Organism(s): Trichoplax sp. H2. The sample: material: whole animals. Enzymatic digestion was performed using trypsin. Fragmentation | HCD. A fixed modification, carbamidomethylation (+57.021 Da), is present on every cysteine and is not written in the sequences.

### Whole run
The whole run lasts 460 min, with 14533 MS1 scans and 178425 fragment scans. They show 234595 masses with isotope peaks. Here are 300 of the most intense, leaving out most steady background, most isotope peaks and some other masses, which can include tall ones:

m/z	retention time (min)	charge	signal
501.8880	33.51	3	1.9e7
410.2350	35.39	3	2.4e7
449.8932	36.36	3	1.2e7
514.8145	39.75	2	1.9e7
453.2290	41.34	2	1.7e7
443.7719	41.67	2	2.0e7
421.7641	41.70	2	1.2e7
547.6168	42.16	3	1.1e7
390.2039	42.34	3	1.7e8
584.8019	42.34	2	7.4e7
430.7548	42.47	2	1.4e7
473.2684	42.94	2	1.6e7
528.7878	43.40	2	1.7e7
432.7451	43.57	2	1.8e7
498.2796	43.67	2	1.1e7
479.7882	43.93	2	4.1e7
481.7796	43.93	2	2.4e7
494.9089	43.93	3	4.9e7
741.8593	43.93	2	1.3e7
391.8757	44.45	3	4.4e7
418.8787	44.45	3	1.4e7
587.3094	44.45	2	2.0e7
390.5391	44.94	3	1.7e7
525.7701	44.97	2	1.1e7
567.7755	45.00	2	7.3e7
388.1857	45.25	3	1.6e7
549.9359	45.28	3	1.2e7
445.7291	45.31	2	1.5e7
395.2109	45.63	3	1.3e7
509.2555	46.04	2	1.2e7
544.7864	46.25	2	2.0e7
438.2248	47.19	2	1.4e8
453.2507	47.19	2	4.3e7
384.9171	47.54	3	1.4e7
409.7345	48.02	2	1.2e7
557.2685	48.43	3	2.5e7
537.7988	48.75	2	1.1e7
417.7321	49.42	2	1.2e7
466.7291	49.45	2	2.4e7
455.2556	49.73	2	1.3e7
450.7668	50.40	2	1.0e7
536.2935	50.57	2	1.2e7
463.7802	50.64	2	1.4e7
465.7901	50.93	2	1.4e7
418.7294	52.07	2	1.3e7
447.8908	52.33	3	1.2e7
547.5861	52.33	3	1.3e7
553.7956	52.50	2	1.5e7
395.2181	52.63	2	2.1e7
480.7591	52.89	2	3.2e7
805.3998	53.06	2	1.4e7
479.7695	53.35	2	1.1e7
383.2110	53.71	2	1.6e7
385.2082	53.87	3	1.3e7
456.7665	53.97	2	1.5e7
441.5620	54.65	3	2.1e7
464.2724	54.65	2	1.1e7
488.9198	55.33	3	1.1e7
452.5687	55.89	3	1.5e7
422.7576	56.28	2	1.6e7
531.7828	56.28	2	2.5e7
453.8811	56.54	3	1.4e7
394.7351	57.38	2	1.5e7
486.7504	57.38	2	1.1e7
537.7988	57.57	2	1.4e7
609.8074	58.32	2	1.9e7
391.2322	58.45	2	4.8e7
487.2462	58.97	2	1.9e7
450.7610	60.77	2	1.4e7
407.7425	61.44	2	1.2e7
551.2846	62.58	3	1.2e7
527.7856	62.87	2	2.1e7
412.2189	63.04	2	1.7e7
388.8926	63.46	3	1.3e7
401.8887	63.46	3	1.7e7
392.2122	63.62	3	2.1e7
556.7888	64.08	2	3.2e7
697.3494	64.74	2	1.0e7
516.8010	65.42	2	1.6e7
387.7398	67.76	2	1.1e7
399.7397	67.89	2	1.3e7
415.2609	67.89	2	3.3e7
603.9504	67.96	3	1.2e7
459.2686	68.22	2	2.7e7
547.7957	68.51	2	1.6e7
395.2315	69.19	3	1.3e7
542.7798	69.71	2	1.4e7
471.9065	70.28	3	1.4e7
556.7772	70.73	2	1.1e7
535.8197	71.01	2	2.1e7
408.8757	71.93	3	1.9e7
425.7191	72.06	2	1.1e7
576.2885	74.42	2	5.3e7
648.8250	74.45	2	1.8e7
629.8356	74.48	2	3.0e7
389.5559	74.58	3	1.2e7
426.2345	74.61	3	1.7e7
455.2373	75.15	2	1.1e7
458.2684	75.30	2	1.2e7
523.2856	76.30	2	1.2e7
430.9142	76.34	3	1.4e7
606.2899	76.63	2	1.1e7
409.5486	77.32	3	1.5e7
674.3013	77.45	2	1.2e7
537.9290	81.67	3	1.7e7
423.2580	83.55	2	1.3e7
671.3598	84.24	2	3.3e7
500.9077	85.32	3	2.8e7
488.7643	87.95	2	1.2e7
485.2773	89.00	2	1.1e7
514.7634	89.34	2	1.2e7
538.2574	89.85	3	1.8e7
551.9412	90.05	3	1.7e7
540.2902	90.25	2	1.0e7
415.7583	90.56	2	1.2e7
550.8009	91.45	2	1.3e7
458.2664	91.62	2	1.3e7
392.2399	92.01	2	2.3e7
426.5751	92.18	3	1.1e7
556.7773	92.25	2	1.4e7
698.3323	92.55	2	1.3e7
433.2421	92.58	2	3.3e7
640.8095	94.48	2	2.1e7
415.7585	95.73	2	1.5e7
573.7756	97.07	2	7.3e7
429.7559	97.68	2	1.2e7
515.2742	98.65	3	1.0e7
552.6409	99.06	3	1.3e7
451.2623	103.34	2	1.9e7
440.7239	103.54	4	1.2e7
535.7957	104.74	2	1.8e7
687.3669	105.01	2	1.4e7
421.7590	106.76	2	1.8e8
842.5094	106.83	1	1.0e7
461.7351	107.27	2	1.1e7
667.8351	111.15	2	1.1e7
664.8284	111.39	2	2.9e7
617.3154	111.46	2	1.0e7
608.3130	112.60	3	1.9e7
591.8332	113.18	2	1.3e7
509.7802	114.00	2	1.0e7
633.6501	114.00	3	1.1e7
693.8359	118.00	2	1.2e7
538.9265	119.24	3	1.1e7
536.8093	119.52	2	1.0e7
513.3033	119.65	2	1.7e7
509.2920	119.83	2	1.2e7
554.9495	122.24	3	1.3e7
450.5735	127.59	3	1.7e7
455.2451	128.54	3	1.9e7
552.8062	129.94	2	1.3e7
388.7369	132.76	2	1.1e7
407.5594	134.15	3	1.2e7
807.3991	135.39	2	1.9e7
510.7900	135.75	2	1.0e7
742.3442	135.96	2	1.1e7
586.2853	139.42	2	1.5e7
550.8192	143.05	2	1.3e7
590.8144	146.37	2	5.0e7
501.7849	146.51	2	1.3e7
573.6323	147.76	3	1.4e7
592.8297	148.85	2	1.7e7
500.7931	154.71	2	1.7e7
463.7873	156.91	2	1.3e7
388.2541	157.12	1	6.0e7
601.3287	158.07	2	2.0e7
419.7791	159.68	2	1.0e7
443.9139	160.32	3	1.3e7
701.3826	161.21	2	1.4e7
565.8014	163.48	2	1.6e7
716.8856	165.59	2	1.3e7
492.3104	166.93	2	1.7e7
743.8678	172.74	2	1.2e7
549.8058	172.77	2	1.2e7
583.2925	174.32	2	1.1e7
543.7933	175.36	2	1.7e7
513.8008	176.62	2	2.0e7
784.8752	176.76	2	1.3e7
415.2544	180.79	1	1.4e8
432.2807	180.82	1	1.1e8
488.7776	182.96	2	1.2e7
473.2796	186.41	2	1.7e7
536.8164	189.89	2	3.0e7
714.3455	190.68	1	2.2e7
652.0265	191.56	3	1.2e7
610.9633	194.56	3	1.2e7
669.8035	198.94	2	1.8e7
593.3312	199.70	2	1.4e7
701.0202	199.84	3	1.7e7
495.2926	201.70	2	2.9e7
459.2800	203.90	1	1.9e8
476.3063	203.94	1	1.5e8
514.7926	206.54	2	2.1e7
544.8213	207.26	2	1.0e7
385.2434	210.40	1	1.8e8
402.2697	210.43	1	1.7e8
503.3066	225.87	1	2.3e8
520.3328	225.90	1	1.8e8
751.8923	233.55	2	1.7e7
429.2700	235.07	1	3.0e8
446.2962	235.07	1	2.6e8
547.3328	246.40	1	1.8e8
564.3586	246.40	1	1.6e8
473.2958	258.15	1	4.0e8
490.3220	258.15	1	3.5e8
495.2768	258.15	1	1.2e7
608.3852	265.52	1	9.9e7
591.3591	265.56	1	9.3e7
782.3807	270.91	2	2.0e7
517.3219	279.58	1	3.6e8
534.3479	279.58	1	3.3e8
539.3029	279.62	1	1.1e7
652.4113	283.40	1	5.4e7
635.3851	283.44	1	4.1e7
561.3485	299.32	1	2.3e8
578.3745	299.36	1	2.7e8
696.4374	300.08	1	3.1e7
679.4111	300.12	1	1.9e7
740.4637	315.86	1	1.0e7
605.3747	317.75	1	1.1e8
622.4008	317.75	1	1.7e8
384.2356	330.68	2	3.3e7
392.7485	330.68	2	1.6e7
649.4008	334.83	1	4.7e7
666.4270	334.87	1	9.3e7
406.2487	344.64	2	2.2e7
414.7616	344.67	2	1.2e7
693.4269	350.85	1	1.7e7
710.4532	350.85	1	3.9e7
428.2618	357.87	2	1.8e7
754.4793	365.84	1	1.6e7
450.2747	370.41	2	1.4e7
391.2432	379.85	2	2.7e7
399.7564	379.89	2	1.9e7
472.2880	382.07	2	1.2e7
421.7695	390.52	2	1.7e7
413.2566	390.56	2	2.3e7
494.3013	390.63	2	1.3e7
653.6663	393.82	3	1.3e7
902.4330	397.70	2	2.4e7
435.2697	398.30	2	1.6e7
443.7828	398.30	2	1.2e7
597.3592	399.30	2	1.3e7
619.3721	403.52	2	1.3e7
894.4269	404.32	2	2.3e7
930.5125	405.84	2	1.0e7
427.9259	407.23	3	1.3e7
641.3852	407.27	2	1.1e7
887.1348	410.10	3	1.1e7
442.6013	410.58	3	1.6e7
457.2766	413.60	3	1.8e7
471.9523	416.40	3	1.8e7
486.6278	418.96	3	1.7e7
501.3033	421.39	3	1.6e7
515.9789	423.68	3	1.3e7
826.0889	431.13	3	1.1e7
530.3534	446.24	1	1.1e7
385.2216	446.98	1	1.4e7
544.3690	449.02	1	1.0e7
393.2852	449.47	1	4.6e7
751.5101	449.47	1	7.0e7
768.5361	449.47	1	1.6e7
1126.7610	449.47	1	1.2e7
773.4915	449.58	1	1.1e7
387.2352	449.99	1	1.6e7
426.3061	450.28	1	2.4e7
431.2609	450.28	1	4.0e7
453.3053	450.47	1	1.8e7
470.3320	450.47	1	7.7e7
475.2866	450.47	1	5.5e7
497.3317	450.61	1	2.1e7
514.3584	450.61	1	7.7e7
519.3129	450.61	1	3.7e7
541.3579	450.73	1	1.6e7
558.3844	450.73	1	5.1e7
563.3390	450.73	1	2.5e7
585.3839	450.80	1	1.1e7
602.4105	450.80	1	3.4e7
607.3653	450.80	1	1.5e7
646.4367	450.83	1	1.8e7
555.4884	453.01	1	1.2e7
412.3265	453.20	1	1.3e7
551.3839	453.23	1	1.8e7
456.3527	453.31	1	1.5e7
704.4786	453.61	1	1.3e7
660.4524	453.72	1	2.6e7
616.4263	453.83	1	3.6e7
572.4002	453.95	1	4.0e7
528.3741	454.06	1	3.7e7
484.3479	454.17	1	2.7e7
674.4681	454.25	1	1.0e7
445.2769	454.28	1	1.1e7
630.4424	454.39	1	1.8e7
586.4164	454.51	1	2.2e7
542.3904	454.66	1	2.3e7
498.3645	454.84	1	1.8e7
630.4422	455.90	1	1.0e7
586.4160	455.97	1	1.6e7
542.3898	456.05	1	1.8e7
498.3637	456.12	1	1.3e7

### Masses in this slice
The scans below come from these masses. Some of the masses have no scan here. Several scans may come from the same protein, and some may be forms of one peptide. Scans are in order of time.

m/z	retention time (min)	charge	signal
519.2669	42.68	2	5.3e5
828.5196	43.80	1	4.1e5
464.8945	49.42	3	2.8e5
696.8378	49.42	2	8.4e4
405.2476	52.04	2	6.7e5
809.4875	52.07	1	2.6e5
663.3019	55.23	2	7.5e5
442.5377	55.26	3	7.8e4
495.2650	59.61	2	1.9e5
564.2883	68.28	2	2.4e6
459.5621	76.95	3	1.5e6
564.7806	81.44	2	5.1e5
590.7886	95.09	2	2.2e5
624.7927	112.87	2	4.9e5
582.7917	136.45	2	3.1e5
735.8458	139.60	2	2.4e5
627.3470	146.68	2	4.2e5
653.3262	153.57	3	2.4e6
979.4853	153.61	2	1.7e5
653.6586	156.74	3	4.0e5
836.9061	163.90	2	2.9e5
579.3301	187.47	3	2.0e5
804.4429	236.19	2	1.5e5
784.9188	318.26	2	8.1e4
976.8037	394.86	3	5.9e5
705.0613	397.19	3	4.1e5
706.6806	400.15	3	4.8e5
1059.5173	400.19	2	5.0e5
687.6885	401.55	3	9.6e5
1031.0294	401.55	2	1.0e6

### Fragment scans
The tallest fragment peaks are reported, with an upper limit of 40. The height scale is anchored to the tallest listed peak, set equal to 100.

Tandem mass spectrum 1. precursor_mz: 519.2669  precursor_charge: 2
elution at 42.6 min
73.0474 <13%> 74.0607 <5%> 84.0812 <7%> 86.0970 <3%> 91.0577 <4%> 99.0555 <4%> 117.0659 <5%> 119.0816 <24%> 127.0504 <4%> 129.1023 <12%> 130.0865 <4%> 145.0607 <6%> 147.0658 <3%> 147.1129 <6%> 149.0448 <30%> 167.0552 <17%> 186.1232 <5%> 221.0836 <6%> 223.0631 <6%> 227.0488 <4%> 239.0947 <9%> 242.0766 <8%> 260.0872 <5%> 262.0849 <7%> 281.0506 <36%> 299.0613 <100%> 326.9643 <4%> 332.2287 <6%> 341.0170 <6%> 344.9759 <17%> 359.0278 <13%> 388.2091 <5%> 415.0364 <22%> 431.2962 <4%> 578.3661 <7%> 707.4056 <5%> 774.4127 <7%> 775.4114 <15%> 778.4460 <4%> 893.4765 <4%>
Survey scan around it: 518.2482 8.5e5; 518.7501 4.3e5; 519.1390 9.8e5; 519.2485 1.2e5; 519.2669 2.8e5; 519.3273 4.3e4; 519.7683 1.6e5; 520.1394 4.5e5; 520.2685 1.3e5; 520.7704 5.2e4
Annotated peaks:
- 84.0812: imm(K-NH3)
- 117.0659: a2
- 127.0504: b2-H2O
- 129.1023: y1-H2O
- 130.0865: y1-NH3
- 145.0607: b2
- 147.1129: y1
- 242.0766: b3-H2O
- 260.0872: b3
- 332.2287: y3
- 431.2962: y4
- 578.3661: y5
- 707.4056: y6
- 778.4460: y7
- 893.4765: y8
Top hit: GSDAEFVGKK - 0.99

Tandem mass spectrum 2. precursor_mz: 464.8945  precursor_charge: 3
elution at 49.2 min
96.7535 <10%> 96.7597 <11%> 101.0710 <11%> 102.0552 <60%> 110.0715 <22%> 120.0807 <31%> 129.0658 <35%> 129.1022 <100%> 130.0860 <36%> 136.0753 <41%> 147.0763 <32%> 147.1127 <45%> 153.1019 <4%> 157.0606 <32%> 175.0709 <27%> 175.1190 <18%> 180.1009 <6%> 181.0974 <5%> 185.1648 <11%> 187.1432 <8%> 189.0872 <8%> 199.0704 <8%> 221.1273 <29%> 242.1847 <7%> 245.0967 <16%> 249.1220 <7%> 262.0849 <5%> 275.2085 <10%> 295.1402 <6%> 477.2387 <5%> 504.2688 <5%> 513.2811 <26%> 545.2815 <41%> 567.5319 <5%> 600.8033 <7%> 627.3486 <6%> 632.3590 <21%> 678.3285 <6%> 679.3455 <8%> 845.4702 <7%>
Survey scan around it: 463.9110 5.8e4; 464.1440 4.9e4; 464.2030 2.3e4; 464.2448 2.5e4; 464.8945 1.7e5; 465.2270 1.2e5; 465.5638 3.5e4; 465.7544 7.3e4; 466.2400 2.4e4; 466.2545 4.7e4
Annotated peaks:
- 102.0552: imm(E)
- 129.1022: y1-H2O
- 130.0860: y1-NH3
- 147.0763: a2
- 147.1127: y1
- 157.0606: b2-H2O
- 175.0709: b2
- 275.2085: y2
- 513.2811: y9-CH4SO 2+
- 545.2815: y9 2+
- 600.8033: y10-H2O 2+
- 632.3590: y5
- 845.4702: y7
Top hit: SSEPM[+15.9949]NVDEIKK - 0.99

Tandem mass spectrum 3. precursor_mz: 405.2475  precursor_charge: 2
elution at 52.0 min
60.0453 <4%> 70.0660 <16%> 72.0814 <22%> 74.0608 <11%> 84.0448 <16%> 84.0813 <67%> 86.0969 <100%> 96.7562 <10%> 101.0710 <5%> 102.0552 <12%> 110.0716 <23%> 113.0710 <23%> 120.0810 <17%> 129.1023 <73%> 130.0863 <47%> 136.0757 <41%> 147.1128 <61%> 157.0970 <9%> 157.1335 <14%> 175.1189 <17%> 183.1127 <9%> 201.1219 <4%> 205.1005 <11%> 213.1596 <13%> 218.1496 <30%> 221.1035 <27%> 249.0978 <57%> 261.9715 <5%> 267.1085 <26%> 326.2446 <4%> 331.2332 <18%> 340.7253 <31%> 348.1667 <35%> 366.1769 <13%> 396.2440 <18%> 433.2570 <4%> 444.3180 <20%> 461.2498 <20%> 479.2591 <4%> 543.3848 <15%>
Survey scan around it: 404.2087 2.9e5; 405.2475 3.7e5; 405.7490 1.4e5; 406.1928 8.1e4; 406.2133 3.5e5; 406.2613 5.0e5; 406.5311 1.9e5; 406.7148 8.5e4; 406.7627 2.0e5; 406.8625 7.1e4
Annotated peaks:
- 72.0814: imm(V)
- 84.0448: imm(E-H2O)
- 84.0813: imm(K-NH3)
- 86.0969: imm(L/I)
- 102.0552: a1
- 110.0716: imm(H)
- 129.1023: y1-H2O
- 130.0863: y1-NH3
- 147.1128: y1
- 201.1219: y2-NH3
- 213.1596: int VL
- 218.1496: y2
- 249.0978: b2-H2O
- 267.1085: b2
- 326.2446: int VLL
- 331.2332: y3
- 340.7253: y6 2+
- 348.1667: b3-H2O
- 366.1769: b3
- 396.2440: parent-H2O 2+
- 444.3180: y4
- 461.2498: b4-H2O
- 479.2591: b4
- 543.3848: y5
Top hit: EHVLLAK - 0.99

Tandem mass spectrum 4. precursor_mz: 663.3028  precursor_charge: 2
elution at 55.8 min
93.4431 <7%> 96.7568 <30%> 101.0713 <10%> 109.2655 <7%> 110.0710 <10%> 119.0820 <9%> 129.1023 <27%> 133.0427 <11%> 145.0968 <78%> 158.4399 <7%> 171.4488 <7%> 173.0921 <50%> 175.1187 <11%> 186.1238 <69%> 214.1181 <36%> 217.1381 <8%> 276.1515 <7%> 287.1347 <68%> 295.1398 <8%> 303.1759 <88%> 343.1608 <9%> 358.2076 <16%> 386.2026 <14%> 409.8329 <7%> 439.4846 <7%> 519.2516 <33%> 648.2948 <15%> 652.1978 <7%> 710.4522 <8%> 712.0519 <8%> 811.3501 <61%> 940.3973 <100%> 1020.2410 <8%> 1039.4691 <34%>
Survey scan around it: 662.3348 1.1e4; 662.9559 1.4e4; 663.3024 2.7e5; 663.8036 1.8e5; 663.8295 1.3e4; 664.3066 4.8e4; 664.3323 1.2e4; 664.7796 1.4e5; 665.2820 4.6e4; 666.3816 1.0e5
Annotated peaks:
- 101.0713: imm(Q)
- 145.0968: a2
- 173.0921: b2
- 175.1187: y1
- 186.1238: int NV-CO
- 214.1181: int NV
- 287.1347: b3
- 303.1759: y2
- 343.1608: int NVE
- 358.2076: a4
- 386.2026: b4
- 519.2516: y4
- 648.2948: y5
- 811.3501: y6
- 940.3973: y7
- 1039.4691: y8
Top hit: TANVEYETDQR - 0.99

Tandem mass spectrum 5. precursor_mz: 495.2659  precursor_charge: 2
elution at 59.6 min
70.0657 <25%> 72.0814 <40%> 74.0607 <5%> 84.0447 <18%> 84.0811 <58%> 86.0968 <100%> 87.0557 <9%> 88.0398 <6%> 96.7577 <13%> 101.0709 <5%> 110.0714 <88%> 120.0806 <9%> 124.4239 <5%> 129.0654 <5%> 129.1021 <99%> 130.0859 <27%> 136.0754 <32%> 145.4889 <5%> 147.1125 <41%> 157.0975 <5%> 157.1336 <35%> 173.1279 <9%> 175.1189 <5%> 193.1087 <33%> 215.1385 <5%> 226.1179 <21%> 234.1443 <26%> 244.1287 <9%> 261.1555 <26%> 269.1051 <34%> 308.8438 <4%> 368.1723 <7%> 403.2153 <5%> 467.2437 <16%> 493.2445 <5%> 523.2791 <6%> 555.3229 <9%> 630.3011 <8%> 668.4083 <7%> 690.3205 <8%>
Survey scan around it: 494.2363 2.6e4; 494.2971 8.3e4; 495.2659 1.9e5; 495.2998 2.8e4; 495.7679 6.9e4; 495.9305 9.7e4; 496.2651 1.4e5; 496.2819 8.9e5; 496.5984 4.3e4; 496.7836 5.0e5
Annotated peaks:
- 72.0814: imm(V)
- 84.0811: imm(K-NH3)
- 87.0557: imm(N)
- 110.0714: imm(H)
- 129.1021: y1-H2O
- 130.0859: y1-NH3
- 136.0754: imm(Y)
- 147.1125: y1
- 244.1287: y2-NH3
- 261.1555: y2
- 269.1051: b2
- 368.1723: b3
- 467.2437: b4
- 493.2445: int MVVY
- 523.2791: y4
- 630.3011: b5
Top hit: HMVVYVNK - 0.99

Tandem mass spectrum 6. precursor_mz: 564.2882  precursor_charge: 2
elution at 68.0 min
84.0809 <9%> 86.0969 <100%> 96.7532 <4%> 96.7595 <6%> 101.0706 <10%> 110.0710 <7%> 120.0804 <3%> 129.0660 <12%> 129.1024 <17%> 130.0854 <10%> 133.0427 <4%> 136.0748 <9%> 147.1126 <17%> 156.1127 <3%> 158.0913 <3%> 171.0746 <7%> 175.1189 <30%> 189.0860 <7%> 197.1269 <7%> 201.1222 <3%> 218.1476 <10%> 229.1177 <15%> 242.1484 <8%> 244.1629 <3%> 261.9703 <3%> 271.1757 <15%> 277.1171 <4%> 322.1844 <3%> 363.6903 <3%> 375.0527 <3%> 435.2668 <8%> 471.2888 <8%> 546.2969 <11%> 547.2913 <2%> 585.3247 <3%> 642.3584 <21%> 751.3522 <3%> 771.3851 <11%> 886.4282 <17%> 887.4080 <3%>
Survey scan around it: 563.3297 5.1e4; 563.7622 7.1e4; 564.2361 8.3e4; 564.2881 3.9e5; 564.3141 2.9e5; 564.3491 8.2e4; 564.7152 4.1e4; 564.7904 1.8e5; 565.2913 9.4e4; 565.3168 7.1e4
Annotated peaks:
- 84.0809: imm(K-NH3)
- 86.0969: imm(L/I)
- 101.0706: a2
- 129.0660: b2
- 129.1024: y1-H2O
- 130.0854: y1-NH3
- 147.1126: y1
- 197.1269: int PV
- 201.1222: y2-NH3
- 218.1476: y2
- 229.1177: int LD
- 242.1484: b3
- 471.2888: y5
- 585.3247: y6
- 642.3584: y7
- 771.3851: y8
- 886.4282: y9
Top hit: GALDEGNGPVAK - 0.99

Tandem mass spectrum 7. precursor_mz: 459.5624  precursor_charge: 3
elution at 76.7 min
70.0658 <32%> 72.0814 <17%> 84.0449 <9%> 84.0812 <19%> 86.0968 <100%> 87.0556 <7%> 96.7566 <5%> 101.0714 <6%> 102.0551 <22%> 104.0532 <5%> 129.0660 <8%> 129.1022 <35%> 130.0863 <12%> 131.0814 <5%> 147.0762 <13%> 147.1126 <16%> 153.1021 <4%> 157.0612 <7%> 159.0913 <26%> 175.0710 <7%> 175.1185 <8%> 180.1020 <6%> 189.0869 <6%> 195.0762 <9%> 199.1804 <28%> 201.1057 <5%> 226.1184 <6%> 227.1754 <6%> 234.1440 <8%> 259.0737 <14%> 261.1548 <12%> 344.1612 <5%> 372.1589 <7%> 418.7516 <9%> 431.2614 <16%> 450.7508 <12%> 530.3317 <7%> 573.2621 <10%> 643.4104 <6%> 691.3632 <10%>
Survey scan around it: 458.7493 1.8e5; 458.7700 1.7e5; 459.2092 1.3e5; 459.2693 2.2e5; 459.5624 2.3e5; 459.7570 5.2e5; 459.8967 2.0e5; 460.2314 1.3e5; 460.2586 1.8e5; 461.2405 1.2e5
Annotated peaks:
- 70.0658: imm(P)
- 72.0814: imm(V)
- 84.0449: imm(E-H2O)
- 84.0812: imm(K-NH3)
- 86.0968: imm(L/I)
- 87.0556: imm(N)
- 102.0551: imm(E)
- 104.0532: imm(M)
- 129.1022: y1-H2O
- 130.0863: y1-NH3
- 147.0762: a2
- 147.1126: y1
- 157.0612: b2-H2O
- 175.0710: b2
Top hit: SSEPMNVDEIKK - 0.60

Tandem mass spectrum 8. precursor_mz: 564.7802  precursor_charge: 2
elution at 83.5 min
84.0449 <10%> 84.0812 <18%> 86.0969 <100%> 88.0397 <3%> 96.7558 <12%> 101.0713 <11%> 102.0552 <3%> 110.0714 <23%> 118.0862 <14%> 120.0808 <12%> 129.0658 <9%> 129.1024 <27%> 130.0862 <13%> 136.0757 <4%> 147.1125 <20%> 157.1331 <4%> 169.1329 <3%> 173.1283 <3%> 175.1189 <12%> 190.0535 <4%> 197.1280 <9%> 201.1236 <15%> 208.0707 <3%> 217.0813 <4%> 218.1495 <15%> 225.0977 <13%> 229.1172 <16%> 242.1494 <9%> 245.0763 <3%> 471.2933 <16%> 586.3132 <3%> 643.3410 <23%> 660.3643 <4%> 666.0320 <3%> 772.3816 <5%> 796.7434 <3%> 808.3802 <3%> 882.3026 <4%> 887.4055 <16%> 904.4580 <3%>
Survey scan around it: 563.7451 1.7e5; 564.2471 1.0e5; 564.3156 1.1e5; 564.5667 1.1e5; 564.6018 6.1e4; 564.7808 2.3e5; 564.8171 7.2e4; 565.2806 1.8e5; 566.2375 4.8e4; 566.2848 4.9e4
Compared with scan 6, the neutral mass is about 0.98 Da heavier. Recurring here: that scan's b2, b3, y1, y2 and y5. Moved by the same mass: that scan's y6 to 586.3132, y7 to 643.3410, y8 to 772.3816, y9 to 887.4055.
Annotated peaks:
- 84.0449: imm(E-H2O)
- 84.0812: imm(K-NH3)
- 86.0969: imm(L/I)
- 88.0397: imm(D)
- 101.0713: a2
- 102.0552: imm(E)
- 129.0658: b2
- 129.1024: y1-H2O
- 130.0862: y1-NH3
- 147.1125: y1
- 169.1329: int PV-CO
- 197.1280: int PV
- 201.1236: y2-NH3
- 217.0813: int DE-CO
- 218.1495: y2
- 229.1172: int LD
- 242.1494: b3
- 245.0763: int DE
- 471.2933: y5
- 586.3132: y6
- 643.3410: y7
- 772.3816: y8
- 887.4055: y9
Top hit: GALDEGN[+0.9840]GPVAK - 0.99

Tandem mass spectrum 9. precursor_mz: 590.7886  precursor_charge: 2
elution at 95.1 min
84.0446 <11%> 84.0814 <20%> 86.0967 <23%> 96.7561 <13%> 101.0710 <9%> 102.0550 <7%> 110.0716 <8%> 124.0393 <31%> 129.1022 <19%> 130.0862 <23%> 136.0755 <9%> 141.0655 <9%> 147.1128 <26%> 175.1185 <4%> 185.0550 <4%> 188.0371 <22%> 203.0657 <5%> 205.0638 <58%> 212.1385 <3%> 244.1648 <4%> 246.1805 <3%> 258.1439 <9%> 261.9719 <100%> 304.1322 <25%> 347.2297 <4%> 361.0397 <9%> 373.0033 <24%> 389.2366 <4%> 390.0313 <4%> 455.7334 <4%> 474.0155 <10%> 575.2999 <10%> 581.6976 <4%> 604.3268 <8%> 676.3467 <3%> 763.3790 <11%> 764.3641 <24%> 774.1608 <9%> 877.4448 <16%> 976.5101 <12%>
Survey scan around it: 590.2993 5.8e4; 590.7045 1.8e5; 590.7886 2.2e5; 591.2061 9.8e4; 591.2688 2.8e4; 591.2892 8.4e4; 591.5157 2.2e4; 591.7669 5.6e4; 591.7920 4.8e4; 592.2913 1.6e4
Annotated peaks:
- 84.0814: imm(K-NH3)
- 86.0967: imm(L/I)
- 129.1022: y1-H2O
- 130.0862: y1-NH3
- 141.0655: b2-CH4SO
- 147.1128: y1
- 205.0638: b2
- 246.1805: y2
- 258.1439: y5-H2O 2+
- 304.1322: b3
- 347.2297: y3
- 604.3268: y6
- 764.3641: y7
- 877.4448: y8
- 976.5101: y9
Top hit: GM[+15.9949]VLCAADTVK - 0.99

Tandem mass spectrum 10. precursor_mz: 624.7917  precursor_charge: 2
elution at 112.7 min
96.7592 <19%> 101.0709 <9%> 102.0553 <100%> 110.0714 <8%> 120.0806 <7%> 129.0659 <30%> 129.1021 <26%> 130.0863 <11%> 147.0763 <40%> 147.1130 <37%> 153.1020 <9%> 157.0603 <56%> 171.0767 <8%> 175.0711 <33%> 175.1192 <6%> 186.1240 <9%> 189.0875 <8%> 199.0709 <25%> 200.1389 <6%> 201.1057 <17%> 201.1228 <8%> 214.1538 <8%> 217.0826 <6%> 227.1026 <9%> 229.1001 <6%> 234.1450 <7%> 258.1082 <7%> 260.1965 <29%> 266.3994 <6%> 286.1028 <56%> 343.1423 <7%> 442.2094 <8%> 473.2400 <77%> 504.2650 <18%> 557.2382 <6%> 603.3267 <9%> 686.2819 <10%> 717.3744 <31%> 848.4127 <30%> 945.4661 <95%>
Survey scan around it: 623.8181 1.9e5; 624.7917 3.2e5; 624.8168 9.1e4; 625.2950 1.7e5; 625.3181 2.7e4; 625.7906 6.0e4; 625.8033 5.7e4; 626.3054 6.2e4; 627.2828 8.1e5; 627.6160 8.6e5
Compared with scan 2, this peptide measures about 144.09 Da lighter. The peaks in common include that scan's b2 and y1. Shifted by that mass, divided by the ion's charge: that scan's y9 2+ to 473.2400 (y8 2+ here).
Annotated peaks:
- 102.0553: imm(E)
- 129.1021: y1-H2O
- 130.0863: y1-NH3
- 147.0763: a2
- 147.1130: y1
- 157.0603: b2-H2O
- 175.0711: b2
- 189.0875: int SE-CO
- 199.0709: int SE-H2O
- 201.1057: int PM-CO
- 217.0826: int SE
- 227.1026: int EP
- 229.1001: int PM
- 260.1965: y2
- 286.1028: b3-H2O
- 343.1423: int PMN
- 442.2094: int PMNV
- 473.2400: y8 2+
- 504.2650: y4
- 557.2382: int PMNVD
- 603.3267: y5
- 686.2819: int PMNVDE
- 717.3744: y6
- 848.4127: y7
- 945.4661: y8
Top hit: SSEPMNVDEIK - 0.99

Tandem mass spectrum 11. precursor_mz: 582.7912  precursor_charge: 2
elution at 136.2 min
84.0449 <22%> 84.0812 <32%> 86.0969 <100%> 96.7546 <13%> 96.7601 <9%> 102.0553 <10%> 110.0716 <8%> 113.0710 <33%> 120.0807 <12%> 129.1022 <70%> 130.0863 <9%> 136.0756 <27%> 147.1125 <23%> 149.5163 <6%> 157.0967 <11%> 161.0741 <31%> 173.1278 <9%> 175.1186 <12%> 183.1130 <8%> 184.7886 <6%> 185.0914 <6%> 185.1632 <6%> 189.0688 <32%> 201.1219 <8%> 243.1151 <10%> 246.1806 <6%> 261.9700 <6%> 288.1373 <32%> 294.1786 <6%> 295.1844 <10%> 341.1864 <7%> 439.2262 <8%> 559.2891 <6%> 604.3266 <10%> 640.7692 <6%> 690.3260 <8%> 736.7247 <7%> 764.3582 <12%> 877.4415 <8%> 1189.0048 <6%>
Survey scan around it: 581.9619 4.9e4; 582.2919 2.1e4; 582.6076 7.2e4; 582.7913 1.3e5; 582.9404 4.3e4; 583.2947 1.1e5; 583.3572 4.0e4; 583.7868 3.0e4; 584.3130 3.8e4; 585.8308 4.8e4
Relative to scan 9, this peptide measures about 15.99 Da lighter. Shared peaks include that scan's y1, y2, y6, y7 and y8. Moved by the same mass: that scan's b2 to 189.0688, b3 to 288.1373.
Annotated peaks:
- 84.0812: imm(K-NH3)
- 86.0969: imm(L/I)
- 129.1022: y1-H2O
- 130.0863: y1-NH3
- 147.1125: y1
- 161.0741: a2
- 173.1278: int TV-CO
- 183.1130: int TV-H2O
- 189.0688: b2
- 201.1219: int TV
- 246.1806: y2
- 288.1373: b3
- 439.2262: y8 2+
- 604.3266: y6
- 764.3582: y7
- 877.4415: y8
Top hit: GMVLCAADTVK - 0.99

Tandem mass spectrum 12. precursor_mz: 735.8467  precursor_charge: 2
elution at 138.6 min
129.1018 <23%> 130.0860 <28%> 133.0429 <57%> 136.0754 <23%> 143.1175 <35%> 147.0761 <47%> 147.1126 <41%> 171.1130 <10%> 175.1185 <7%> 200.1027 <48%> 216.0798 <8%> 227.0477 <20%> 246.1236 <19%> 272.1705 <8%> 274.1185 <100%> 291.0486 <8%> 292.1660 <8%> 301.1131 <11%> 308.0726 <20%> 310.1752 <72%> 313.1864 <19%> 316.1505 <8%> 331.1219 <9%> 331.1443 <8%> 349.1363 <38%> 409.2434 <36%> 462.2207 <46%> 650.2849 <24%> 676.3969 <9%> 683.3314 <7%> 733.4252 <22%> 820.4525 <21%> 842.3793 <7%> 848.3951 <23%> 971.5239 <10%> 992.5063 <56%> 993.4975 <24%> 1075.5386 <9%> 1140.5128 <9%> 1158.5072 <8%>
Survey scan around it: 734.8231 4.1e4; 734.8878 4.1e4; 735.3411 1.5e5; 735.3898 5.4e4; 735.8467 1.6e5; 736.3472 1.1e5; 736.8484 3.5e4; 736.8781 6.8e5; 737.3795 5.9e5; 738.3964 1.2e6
Annotated peaks:
- 129.1018: y1-H2O
- 130.0860: y1-NH3
- 133.0429: imm(C(cam))
- 136.0754: imm(Y)
- 143.1175: a2
- 147.1126: y1
- 171.1130: b2
- 292.1660: y2-H2O
- 310.1752: y2
- 331.1443: b3
- 409.2434: y3
- 650.2849: y12 2+
- 676.3969: y6
- 733.4252: y7
- 820.4525: y8
- 992.5063: y10
- 1075.5386: y11-CH4SO
Top hit: GICM[+15.9949]GDSGGPLVYK at M+1 - 0.90

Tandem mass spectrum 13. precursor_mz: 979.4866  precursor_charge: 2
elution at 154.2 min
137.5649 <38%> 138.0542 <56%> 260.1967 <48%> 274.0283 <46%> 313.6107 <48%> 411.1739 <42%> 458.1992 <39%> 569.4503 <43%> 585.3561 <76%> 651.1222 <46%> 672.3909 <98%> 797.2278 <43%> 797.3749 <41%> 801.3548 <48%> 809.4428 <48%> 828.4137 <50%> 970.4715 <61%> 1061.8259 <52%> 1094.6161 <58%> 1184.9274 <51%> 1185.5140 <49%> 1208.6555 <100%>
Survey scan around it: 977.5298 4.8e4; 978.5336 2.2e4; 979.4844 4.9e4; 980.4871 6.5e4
Annotated peaks:
- 260.1967: y2
- 585.3561: y5
- 672.3909: y6
- 809.4428: y7
- 828.4137: y15 2+
- 970.4715: parent-H2O 2+
- 1094.6161: y10
- 1208.6555: y11
Top hit: GSSACSTVNATLHSPVELK - 0.90

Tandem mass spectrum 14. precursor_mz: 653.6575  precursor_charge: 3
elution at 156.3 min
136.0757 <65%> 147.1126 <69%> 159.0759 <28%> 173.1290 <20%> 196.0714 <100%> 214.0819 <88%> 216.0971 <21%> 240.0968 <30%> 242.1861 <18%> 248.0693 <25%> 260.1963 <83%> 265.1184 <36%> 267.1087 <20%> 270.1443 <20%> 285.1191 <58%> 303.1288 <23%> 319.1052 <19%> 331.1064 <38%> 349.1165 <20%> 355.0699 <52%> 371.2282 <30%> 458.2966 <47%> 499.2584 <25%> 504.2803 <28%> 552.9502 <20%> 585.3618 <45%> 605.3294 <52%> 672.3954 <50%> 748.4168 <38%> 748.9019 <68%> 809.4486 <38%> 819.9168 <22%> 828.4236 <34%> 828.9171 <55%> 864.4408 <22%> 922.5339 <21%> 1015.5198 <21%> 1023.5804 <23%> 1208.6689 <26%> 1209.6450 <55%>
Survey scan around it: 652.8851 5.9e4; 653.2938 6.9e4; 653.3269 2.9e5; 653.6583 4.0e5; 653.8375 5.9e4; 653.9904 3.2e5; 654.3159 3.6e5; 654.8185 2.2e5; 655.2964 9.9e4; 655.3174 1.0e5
Against scan 13, the neutral mass is about 0.99 Da heavier. Recurring here: scan 13's y2, y5, y6 and y7. Moved by the same mass, divided by the ion's charge: scan 13's y11 to 1209.6450, y15 2+ to 828.9171.
Annotated peaks:
- 147.1126: y1
- 159.0759: int SA
- 214.0819: b3-H2O
- 242.1861: y2-H2O
- 248.0693: int CS
- 260.1963: y2
- 285.1191: b4-H2O
- 303.1288: b4
- 319.1052: int SAC
- 331.1064: int CST-H2O
- 349.1165: int CST
- 371.2282: y3-H2O
- 585.3618: y5
- 605.3294: y11 2+
- 672.3954: y6
- 748.9019: y14 2+
- 809.4486: y7
- 819.9168: y15-H2O 2+
- 828.9171: y15 2+
- 864.4408: y16 2+
- 922.5339: y8
- 1023.5804: y9
- 1209.6450: y11
Top hit: GSSACSTVN[+0.9840]ATLHSPVELK - 0.85

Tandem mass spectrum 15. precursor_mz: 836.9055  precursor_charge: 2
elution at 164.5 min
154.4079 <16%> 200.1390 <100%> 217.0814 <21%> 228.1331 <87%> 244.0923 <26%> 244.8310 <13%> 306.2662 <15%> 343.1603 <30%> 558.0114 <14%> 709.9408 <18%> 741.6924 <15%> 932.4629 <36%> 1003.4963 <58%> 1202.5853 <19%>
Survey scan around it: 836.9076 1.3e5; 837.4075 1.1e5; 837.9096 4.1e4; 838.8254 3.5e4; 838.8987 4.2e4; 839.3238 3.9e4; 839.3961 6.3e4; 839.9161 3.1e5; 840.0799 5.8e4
Annotated peaks:
- 200.1390: a2
- 228.1331: b2
- 244.0923: int DQ
- 343.1603: b3
- 932.4629: y9
- 1003.4963: y10
- 1202.5853: y12
Top hit: NLDQAQAGDNMGALVR - 0.90

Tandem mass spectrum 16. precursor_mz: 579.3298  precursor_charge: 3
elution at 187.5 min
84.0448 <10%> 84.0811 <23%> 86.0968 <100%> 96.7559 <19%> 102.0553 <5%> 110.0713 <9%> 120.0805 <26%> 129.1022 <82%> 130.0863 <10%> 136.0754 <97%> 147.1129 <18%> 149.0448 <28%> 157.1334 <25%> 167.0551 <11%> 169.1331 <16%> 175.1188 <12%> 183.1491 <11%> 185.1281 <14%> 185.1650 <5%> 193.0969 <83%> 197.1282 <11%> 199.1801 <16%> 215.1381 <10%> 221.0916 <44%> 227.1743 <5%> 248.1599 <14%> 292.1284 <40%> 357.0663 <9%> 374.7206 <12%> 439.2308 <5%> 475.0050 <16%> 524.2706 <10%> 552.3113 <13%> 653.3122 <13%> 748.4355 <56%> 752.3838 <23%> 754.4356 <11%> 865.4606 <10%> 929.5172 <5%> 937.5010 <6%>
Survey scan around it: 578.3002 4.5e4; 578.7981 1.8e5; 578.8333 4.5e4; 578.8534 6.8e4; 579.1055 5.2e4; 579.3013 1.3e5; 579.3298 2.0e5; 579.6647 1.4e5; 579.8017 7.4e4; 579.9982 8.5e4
Annotated peaks:
- 84.0811: imm(K-NH3)
- 86.0968: imm(L/I)
- 136.0754: imm(Y)
- 175.1188: y1
- 374.7206: y6 2+
- 439.2308: y3
- 552.3113: y4
- 748.4355: y6
- 754.4356: b7
Top hit: KTPIVTNYAPVLYTR - 0.90
Probable second peptide in the scan: GYALVEFETK, 2+, precursor 578.80. Ions: y1 147.1129, b2 221.0916, y2 248.1599, b3 292.1284, y4 524.2706, y5 653.3122, y6 752.3838, y7 865.4606

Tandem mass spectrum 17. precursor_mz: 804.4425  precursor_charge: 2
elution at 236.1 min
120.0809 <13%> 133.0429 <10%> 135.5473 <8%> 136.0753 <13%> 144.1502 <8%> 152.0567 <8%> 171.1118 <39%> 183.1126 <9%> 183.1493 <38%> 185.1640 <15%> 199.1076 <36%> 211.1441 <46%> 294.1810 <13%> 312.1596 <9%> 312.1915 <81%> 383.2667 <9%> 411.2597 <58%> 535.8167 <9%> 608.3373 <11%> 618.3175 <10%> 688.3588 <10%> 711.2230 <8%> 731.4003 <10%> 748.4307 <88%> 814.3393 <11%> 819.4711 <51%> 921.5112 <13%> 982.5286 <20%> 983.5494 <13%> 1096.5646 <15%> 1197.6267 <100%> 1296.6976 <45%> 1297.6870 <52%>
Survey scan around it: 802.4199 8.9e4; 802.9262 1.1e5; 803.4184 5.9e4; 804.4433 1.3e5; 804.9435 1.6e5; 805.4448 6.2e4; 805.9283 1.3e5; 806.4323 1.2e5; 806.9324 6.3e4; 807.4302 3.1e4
Annotated peaks:
- 136.0753: imm(Y)
- 171.1118: a2
- 183.1493: int PI-CO
- 199.1076: b2
- 211.1441: int PI
- 294.1810: b3-H2O
- 312.1915: b3
- 383.2667: a4
- 411.2597: b4
- 608.3373: b6-H2O
- 731.4003: y6-NH3
- 748.4307: y6
- 819.4711: y7
- 982.5286: y8
- 1197.6267: y10
- 1296.6976: y11
Top hit: TPIVTNYAPVLYTR - 0.99

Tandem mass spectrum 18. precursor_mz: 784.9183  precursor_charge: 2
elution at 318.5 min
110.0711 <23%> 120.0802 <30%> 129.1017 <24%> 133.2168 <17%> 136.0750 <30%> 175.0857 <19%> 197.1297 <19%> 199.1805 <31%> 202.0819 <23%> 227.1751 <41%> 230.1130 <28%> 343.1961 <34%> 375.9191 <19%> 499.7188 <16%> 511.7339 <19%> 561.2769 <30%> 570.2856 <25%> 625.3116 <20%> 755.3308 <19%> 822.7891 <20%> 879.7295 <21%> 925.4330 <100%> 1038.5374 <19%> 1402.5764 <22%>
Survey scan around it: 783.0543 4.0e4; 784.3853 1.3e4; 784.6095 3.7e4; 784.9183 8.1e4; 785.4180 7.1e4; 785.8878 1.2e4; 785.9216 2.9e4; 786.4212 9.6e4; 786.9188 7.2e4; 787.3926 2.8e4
Annotated peaks:
- 110.0711: imm(H)
- 343.1961: int ITQ
- 561.2769: b12-H2O 2+
- 570.2856: b12 2+
- 625.3116: b13-H2O 2+
- 755.3308: b8
- 925.4330: b10
- 1038.5374: b11
Top hit: DGHSTVGTGIITQILG - 0.90

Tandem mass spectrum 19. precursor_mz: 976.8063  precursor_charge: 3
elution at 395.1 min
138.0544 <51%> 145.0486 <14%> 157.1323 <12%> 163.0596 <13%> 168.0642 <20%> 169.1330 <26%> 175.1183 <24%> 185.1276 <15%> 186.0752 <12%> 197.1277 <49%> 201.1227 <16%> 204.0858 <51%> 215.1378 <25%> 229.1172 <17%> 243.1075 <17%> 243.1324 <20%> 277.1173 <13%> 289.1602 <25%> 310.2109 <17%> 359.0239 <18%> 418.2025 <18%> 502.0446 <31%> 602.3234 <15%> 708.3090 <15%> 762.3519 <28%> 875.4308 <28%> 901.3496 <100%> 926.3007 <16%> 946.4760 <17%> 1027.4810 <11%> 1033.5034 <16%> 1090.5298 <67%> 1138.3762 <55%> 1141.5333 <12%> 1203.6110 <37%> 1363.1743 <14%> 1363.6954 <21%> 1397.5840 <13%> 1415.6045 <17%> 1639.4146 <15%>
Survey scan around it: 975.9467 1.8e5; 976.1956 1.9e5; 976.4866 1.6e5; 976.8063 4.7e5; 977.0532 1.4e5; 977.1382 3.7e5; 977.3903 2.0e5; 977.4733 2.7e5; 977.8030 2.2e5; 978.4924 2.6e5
Annotated peaks:
- 175.1183: y1
- 201.1227: a2
- 229.1172: b2
- 289.1602: y2
- 310.2109: int PVI
- 418.2025: y3
- 602.3234: y5
- 762.3519: y6
- 875.4308: y7
- 946.4760: y8
- 1027.4810: b19 2+
- 1033.5034: y9
- 1090.5298: y10
- 1203.6110: y11
Top hit: DLLQEHGYDEDTPVIIGSALCALENR - 0.90

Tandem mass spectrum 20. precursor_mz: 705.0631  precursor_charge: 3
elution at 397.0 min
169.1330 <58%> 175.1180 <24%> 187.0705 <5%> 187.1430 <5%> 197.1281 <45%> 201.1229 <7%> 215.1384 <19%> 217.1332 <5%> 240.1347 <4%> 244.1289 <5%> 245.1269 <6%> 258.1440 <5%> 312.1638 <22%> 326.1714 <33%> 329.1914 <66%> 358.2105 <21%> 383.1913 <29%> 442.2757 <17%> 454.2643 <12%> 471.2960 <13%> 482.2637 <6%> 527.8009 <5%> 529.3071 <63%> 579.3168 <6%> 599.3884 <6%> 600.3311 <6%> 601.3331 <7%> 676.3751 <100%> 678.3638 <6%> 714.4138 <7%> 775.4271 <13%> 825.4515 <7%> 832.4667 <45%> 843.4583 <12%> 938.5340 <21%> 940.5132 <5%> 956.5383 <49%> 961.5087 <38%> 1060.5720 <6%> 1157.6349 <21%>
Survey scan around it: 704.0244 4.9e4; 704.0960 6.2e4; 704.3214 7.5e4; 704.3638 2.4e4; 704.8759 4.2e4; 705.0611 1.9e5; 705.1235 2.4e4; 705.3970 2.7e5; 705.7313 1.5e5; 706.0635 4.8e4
Annotated peaks:
- 169.1330: int PV-CO
- 175.1180: y1
- 187.0705: int EG
- 197.1281: int PV
- 201.1229: int SI
- 215.1384: a2
- 217.1332: int PF-CO
- 244.1289: int DK
- 245.1269: int PF
- 312.1638: y3-NH3
- 326.1714: int PVE
- 329.1914: y3
- 358.2105: int PFL
- 383.1913: int PVEG
- 442.2757: y4
- 454.2643: int LDKP
- 471.2960: int PFLL
- 529.3071: y5
- 579.3168: y11 2+
- 676.3751: y6
- 825.4515: b7-H2O
- 832.4667: y8
- 843.4583: b7
- 938.5340: b8-H2O
- 956.5383: b8
- 961.5087: y9
- 1060.5720: y10
- 1157.6349: y11
Top hit: ELDKPFLLPVEGVFSIPGR - 0.99

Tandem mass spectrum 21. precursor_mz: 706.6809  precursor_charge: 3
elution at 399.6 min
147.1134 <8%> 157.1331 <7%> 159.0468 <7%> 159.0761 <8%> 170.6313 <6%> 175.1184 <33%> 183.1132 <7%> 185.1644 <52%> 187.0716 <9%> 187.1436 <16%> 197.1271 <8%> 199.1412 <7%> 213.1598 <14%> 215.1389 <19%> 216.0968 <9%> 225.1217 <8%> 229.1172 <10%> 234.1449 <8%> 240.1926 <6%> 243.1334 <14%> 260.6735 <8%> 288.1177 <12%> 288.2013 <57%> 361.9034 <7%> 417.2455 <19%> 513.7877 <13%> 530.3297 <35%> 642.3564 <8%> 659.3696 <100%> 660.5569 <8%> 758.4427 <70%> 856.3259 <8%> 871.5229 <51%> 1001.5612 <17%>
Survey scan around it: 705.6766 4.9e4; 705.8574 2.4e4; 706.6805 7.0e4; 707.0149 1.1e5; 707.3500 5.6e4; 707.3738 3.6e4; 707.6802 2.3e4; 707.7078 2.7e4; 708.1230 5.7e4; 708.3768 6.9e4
Annotated peaks:
- 159.0761: a2
- 175.1184: y1
- 185.1644: int LV-CO
- 187.0716: b2
- 187.1436: int TI-CO
- 197.1271: int TI-H2O
- 213.1598: int LV
- 215.1389: int TI
- 225.1217: int LE-H2O
- 229.1172: int ID
- 243.1334: int LE
- 288.1177: b3
- 288.2013: y2
- 417.2455: y3
- 530.3297: y4
- 659.3696: y5
- 758.4427: y6
- 856.3259: b8-H2O
- 871.5229: y7
Top hit: ADTIDDNEMLELVELEIR - 0.99

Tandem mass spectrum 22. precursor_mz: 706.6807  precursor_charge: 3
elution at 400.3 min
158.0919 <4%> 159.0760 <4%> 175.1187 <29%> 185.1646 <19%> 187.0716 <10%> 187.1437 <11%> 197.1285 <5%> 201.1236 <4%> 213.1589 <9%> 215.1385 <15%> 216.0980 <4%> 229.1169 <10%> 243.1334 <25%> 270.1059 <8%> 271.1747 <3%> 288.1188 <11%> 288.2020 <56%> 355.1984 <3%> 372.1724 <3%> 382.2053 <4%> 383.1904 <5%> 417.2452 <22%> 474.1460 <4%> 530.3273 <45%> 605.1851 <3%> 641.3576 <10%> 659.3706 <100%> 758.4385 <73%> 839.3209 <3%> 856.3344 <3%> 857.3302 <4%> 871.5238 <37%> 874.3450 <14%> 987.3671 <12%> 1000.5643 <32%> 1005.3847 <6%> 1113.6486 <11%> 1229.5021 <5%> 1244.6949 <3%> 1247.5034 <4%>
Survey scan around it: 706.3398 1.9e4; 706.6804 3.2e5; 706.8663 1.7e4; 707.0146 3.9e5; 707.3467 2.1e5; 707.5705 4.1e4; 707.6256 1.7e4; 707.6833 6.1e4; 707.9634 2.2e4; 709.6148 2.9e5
The same precursor as scan 21. Recurring here: scan 21's b3, y1, y2, y3, y4, y5, y6 and y7.
Annotated peaks:
- 158.0919: y1-NH3
- 159.0760: a2
- 175.1187: y1
- 185.1646: int LV-CO
- 187.0716: b2
- 187.1437: int TI-CO
- 197.1285: int TI-H2O
- 201.1236: int ID-CO
- 213.1589: int LV
- 215.1385: int TI
- 229.1169: int ID
- 243.1334: int LE
- 270.1059: b3-H2O
- 271.1747: y2-NH3
- 288.1188: b3
- 288.2020: y2
- 383.1904: b4-H2O
- 417.2452: y3
- 474.1460: int DDNE
- 530.3273: y4
- 641.3576: y5-H2O
- 659.3706: y5
- 758.4385: y6
- 856.3344: b8-H2O
- 871.5238: y7
- 874.3450: b8
- 987.3671: b9-H2O
- 1000.5643: y8
- 1005.3847: b9
- 1113.6486: y9
- 1229.5021: b11-H2O
- 1244.6949: y10
- 1247.5034: b11
Top hit: ADTIDDNEMLELVELEIR - 0.99

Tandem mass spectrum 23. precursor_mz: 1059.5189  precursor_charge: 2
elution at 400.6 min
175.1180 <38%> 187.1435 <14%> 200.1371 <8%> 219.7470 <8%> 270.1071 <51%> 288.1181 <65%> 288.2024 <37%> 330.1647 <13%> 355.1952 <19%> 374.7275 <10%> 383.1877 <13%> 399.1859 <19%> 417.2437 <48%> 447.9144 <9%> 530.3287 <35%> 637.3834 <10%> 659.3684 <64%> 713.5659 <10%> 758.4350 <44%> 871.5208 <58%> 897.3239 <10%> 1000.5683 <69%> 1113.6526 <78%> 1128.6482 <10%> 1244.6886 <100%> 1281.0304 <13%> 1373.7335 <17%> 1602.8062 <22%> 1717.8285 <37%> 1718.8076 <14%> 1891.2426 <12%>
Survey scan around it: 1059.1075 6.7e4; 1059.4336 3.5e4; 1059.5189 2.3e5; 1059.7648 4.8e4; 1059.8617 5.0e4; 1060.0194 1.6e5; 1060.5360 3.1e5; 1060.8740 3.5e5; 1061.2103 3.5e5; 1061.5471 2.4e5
Same neutral mass as scan 21, in a different charge state. Recurring here: that scan's b3, y1, y2, y3, y4, y5, y6 and y7.
Annotated peaks:
- 175.1180: y1
- 270.1071: b3-H2O
- 288.1181: b3
- 288.2024: y2
- 330.1647: int DTI
- 383.1877: b4-H2O
- 417.2437: y3
- 530.3287: y4
- 659.3684: y5
- 758.4350: y6
- 871.5208: y7
- 1000.5683: y8
- 1113.6526: y9
- 1244.6886: y10
- 1373.7335: y11
- 1602.8062: y13
- 1717.8285: y14
Top hit: ADTIDDNEMLELVELEIR - 0.99

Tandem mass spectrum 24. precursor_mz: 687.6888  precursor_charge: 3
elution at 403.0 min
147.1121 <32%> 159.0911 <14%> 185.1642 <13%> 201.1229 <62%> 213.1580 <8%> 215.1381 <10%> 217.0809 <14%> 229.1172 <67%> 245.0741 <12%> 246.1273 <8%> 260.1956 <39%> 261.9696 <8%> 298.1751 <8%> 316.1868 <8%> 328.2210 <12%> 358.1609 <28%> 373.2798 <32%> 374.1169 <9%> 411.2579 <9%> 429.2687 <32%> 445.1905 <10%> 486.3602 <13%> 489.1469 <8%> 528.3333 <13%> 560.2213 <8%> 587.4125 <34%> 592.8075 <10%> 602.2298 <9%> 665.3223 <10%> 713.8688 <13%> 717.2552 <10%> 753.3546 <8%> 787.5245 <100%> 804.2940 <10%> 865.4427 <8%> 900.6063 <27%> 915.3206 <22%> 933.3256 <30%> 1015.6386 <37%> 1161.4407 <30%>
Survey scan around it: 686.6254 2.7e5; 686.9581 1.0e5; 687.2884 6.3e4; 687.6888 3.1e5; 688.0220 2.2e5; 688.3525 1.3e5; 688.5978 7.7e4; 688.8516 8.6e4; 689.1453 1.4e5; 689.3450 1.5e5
Annotated peaks:
- 147.1121: y1
- 185.1642: int IV-CO
- 201.1229: a2
- 213.1580: int IV
- 215.1381: int TL
- 217.0809: int SE
- 229.1172: b2
- 245.0741: int DE
- 260.1956: y2
- 298.1751: int TTL-H2O
- 316.1868: int TTL
- 328.2210: int TLL
- 358.1609: b3
- 373.2798: y3
- 374.1169: int DEE
- 429.2687: int TTLL
- 445.1905: int DSEL
- 486.3602: y4
- 489.1469: int DEED
- 587.4125: y5
- 602.2298: b5
- 717.2552: b6
- 787.5245: y7
- 804.2940: b7
- 900.6063: y8
- 915.3206: b8-H2O
- 933.3256: b8
- 1015.6386: y9
- 1161.4407: b10
Top hit: LDEEDDSELDIVTTLLIK - 0.99

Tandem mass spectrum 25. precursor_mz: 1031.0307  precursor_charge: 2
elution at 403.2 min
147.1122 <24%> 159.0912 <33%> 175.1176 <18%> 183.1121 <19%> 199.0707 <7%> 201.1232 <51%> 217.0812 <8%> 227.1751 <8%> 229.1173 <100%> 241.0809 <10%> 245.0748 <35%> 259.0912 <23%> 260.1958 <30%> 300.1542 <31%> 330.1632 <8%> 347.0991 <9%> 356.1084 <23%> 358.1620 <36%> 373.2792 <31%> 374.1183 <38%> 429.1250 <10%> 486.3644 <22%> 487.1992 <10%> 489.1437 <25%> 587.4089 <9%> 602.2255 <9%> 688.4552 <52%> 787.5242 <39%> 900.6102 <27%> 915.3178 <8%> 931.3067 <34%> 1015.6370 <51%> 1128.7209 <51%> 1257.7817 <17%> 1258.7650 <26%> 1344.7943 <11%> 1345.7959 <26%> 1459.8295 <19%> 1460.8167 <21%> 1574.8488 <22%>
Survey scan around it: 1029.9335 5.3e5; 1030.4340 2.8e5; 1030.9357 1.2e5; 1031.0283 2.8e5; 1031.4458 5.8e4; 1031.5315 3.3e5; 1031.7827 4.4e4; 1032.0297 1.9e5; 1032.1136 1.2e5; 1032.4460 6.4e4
Same neutral mass as scan 24, in a different charge state and at about the same time. The peaks in common include that scan's y1, y2, y3, y4, y5, y7, y8 and y9.
Annotated peaks:
- 147.1122: y1
- 199.0707: int SE-H2O
- 201.1232: a2
- 217.0812: int SE
- 227.1751: int LL
- 229.1173: b2
- 241.0809: int EE-H2O
- 245.0748: int DE
- 259.0912: int EE
- 260.1958: y2
- 330.1632: a3
- 356.1084: int DEE-H2O
- 358.1620: b3
- 373.2792: y3
- 374.1183: int DEE
- 486.3644: y4
- 487.1992: b4
- 489.1437: int DEED
- 587.4089: y5
- 602.2255: b5
- 688.4552: y6
- 787.5242: y7
- 900.6102: y8
- 915.3178: b8-H2O
- 1015.6370: y9
- 1128.7209: y10
- 1344.7943: y12
- 1459.8295: y13
- 1574.8488: y14
Top hit: LDEEDDSELDIVTTLLIK - 0.99

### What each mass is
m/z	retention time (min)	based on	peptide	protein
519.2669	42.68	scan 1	GSDAEFVGKK	Elongation factor Tu (B3S4D9)
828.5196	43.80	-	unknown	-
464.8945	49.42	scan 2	SSEPM[+15.9949]NVDEIKK	Nucleophosmin (B3S3B2)
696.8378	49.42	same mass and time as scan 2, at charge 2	SSEPM[+15.9949]NVDEIKK	Nucleophosmin (B3S3B2)
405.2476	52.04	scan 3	EHVLLAK	Elongation factor Tu (B3S4D9)
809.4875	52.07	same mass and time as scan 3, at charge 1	EHVLLAK	Elongation factor Tu (B3S4D9)
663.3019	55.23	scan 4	TANVEYETDQR	Elongation factor Tu (B3S4D9)
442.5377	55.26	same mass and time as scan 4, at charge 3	TANVEYETDQR	Elongation factor Tu (B3S4D9)
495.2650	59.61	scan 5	HMVVYVNK	Elongation factor Tu (B3S4D9)
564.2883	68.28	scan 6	GALDEGNGPVAK	Nucleophosmin (B3S3B2)
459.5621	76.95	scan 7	SSEPMNVDEIKK (uncertain)	Nucleophosmin (B3S3B2), if the peptide is right
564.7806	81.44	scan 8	GALDEGN[+0.9840]GPVAK	Nucleophosmin (B3S3B2)
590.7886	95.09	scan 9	GM[+15.9949]VLCAADTVK	Elongation factor Tu (B3S4D9)
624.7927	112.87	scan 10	SSEPMNVDEIK	Nucleophosmin (B3S3B2)
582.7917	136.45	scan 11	GMVLCAADTVK	Elongation factor Tu (B3S4D9)
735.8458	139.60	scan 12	GICM[+15.9949]GDSGGPLVYK at M+1	Peptidase S1 domain-containing protein (B3RNH0)
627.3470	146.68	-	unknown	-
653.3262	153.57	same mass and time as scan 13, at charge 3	GSSACSTVNATLHSPVELK	Nucleophosmin (B3S3B2)
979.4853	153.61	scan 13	GSSACSTVNATLHSPVELK	Nucleophosmin (B3S3B2)
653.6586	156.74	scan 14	GSSACSTVN[+0.9840]ATLHSPVELK	Nucleophosmin (B3S3B2)
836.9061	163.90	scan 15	NLDQAQAGDNMGALVR	Elongation factor Tu (B3S4D9)
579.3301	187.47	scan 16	KTPIVTNYAPVLYTR	Elongation factor Tu (B3S4D9)
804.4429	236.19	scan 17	TPIVTNYAPVLYTR	Elongation factor Tu (B3S4D9)
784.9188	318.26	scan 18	DGHSTVGTGIITQILG	Elongation factor Tu (B3S4D9)
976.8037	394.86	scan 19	DLLQEHGYDEDTPVIIGSALCALENR	Elongation factor Tu (B3S4D9)
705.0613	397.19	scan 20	ELDKPFLLPVEGVFSIPGR	Elongation factor Tu (B3S4D9)
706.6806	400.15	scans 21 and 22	ADTIDDNEMLELVELEIR	Elongation factor Tu (B3S4D9)
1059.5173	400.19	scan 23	ADTIDDNEMLELVELEIR	Elongation factor Tu (B3S4D9)
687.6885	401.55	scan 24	LDEEDDSELDIVTTLLIK	Nucleophosmin (B3S3B2)
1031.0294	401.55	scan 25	LDEEDDSELDIVTTLLIK	Nucleophosmin (B3S3B2)

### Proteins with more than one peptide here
- Scans 1, 3, 4, 5, 9, 11, 15, 16, 17, 18, 19, 20, 21, 22 and 23: 12 peptides of Elongation factor Tu (TRIADDRAFT_63365, B3S4D9, Trichoplax adhaerens). These scans cover residues 79-89, 132-138, 144-195, 221-239, 255-264, 280-295, 305-315, 335-349 and 394-409 of its 409 residues.
- Scans 2, 6, 8, 10, 13, 14, 24 and 25: 5 peptides of Nucleophosmin (TRIADDRAFT_58657, B3S3B2, Trichoplax adhaerens). These scans cover residues 24-41, 80-98, 143-154 and 167-178 of its 223 residues. Scan 7 may belong here too.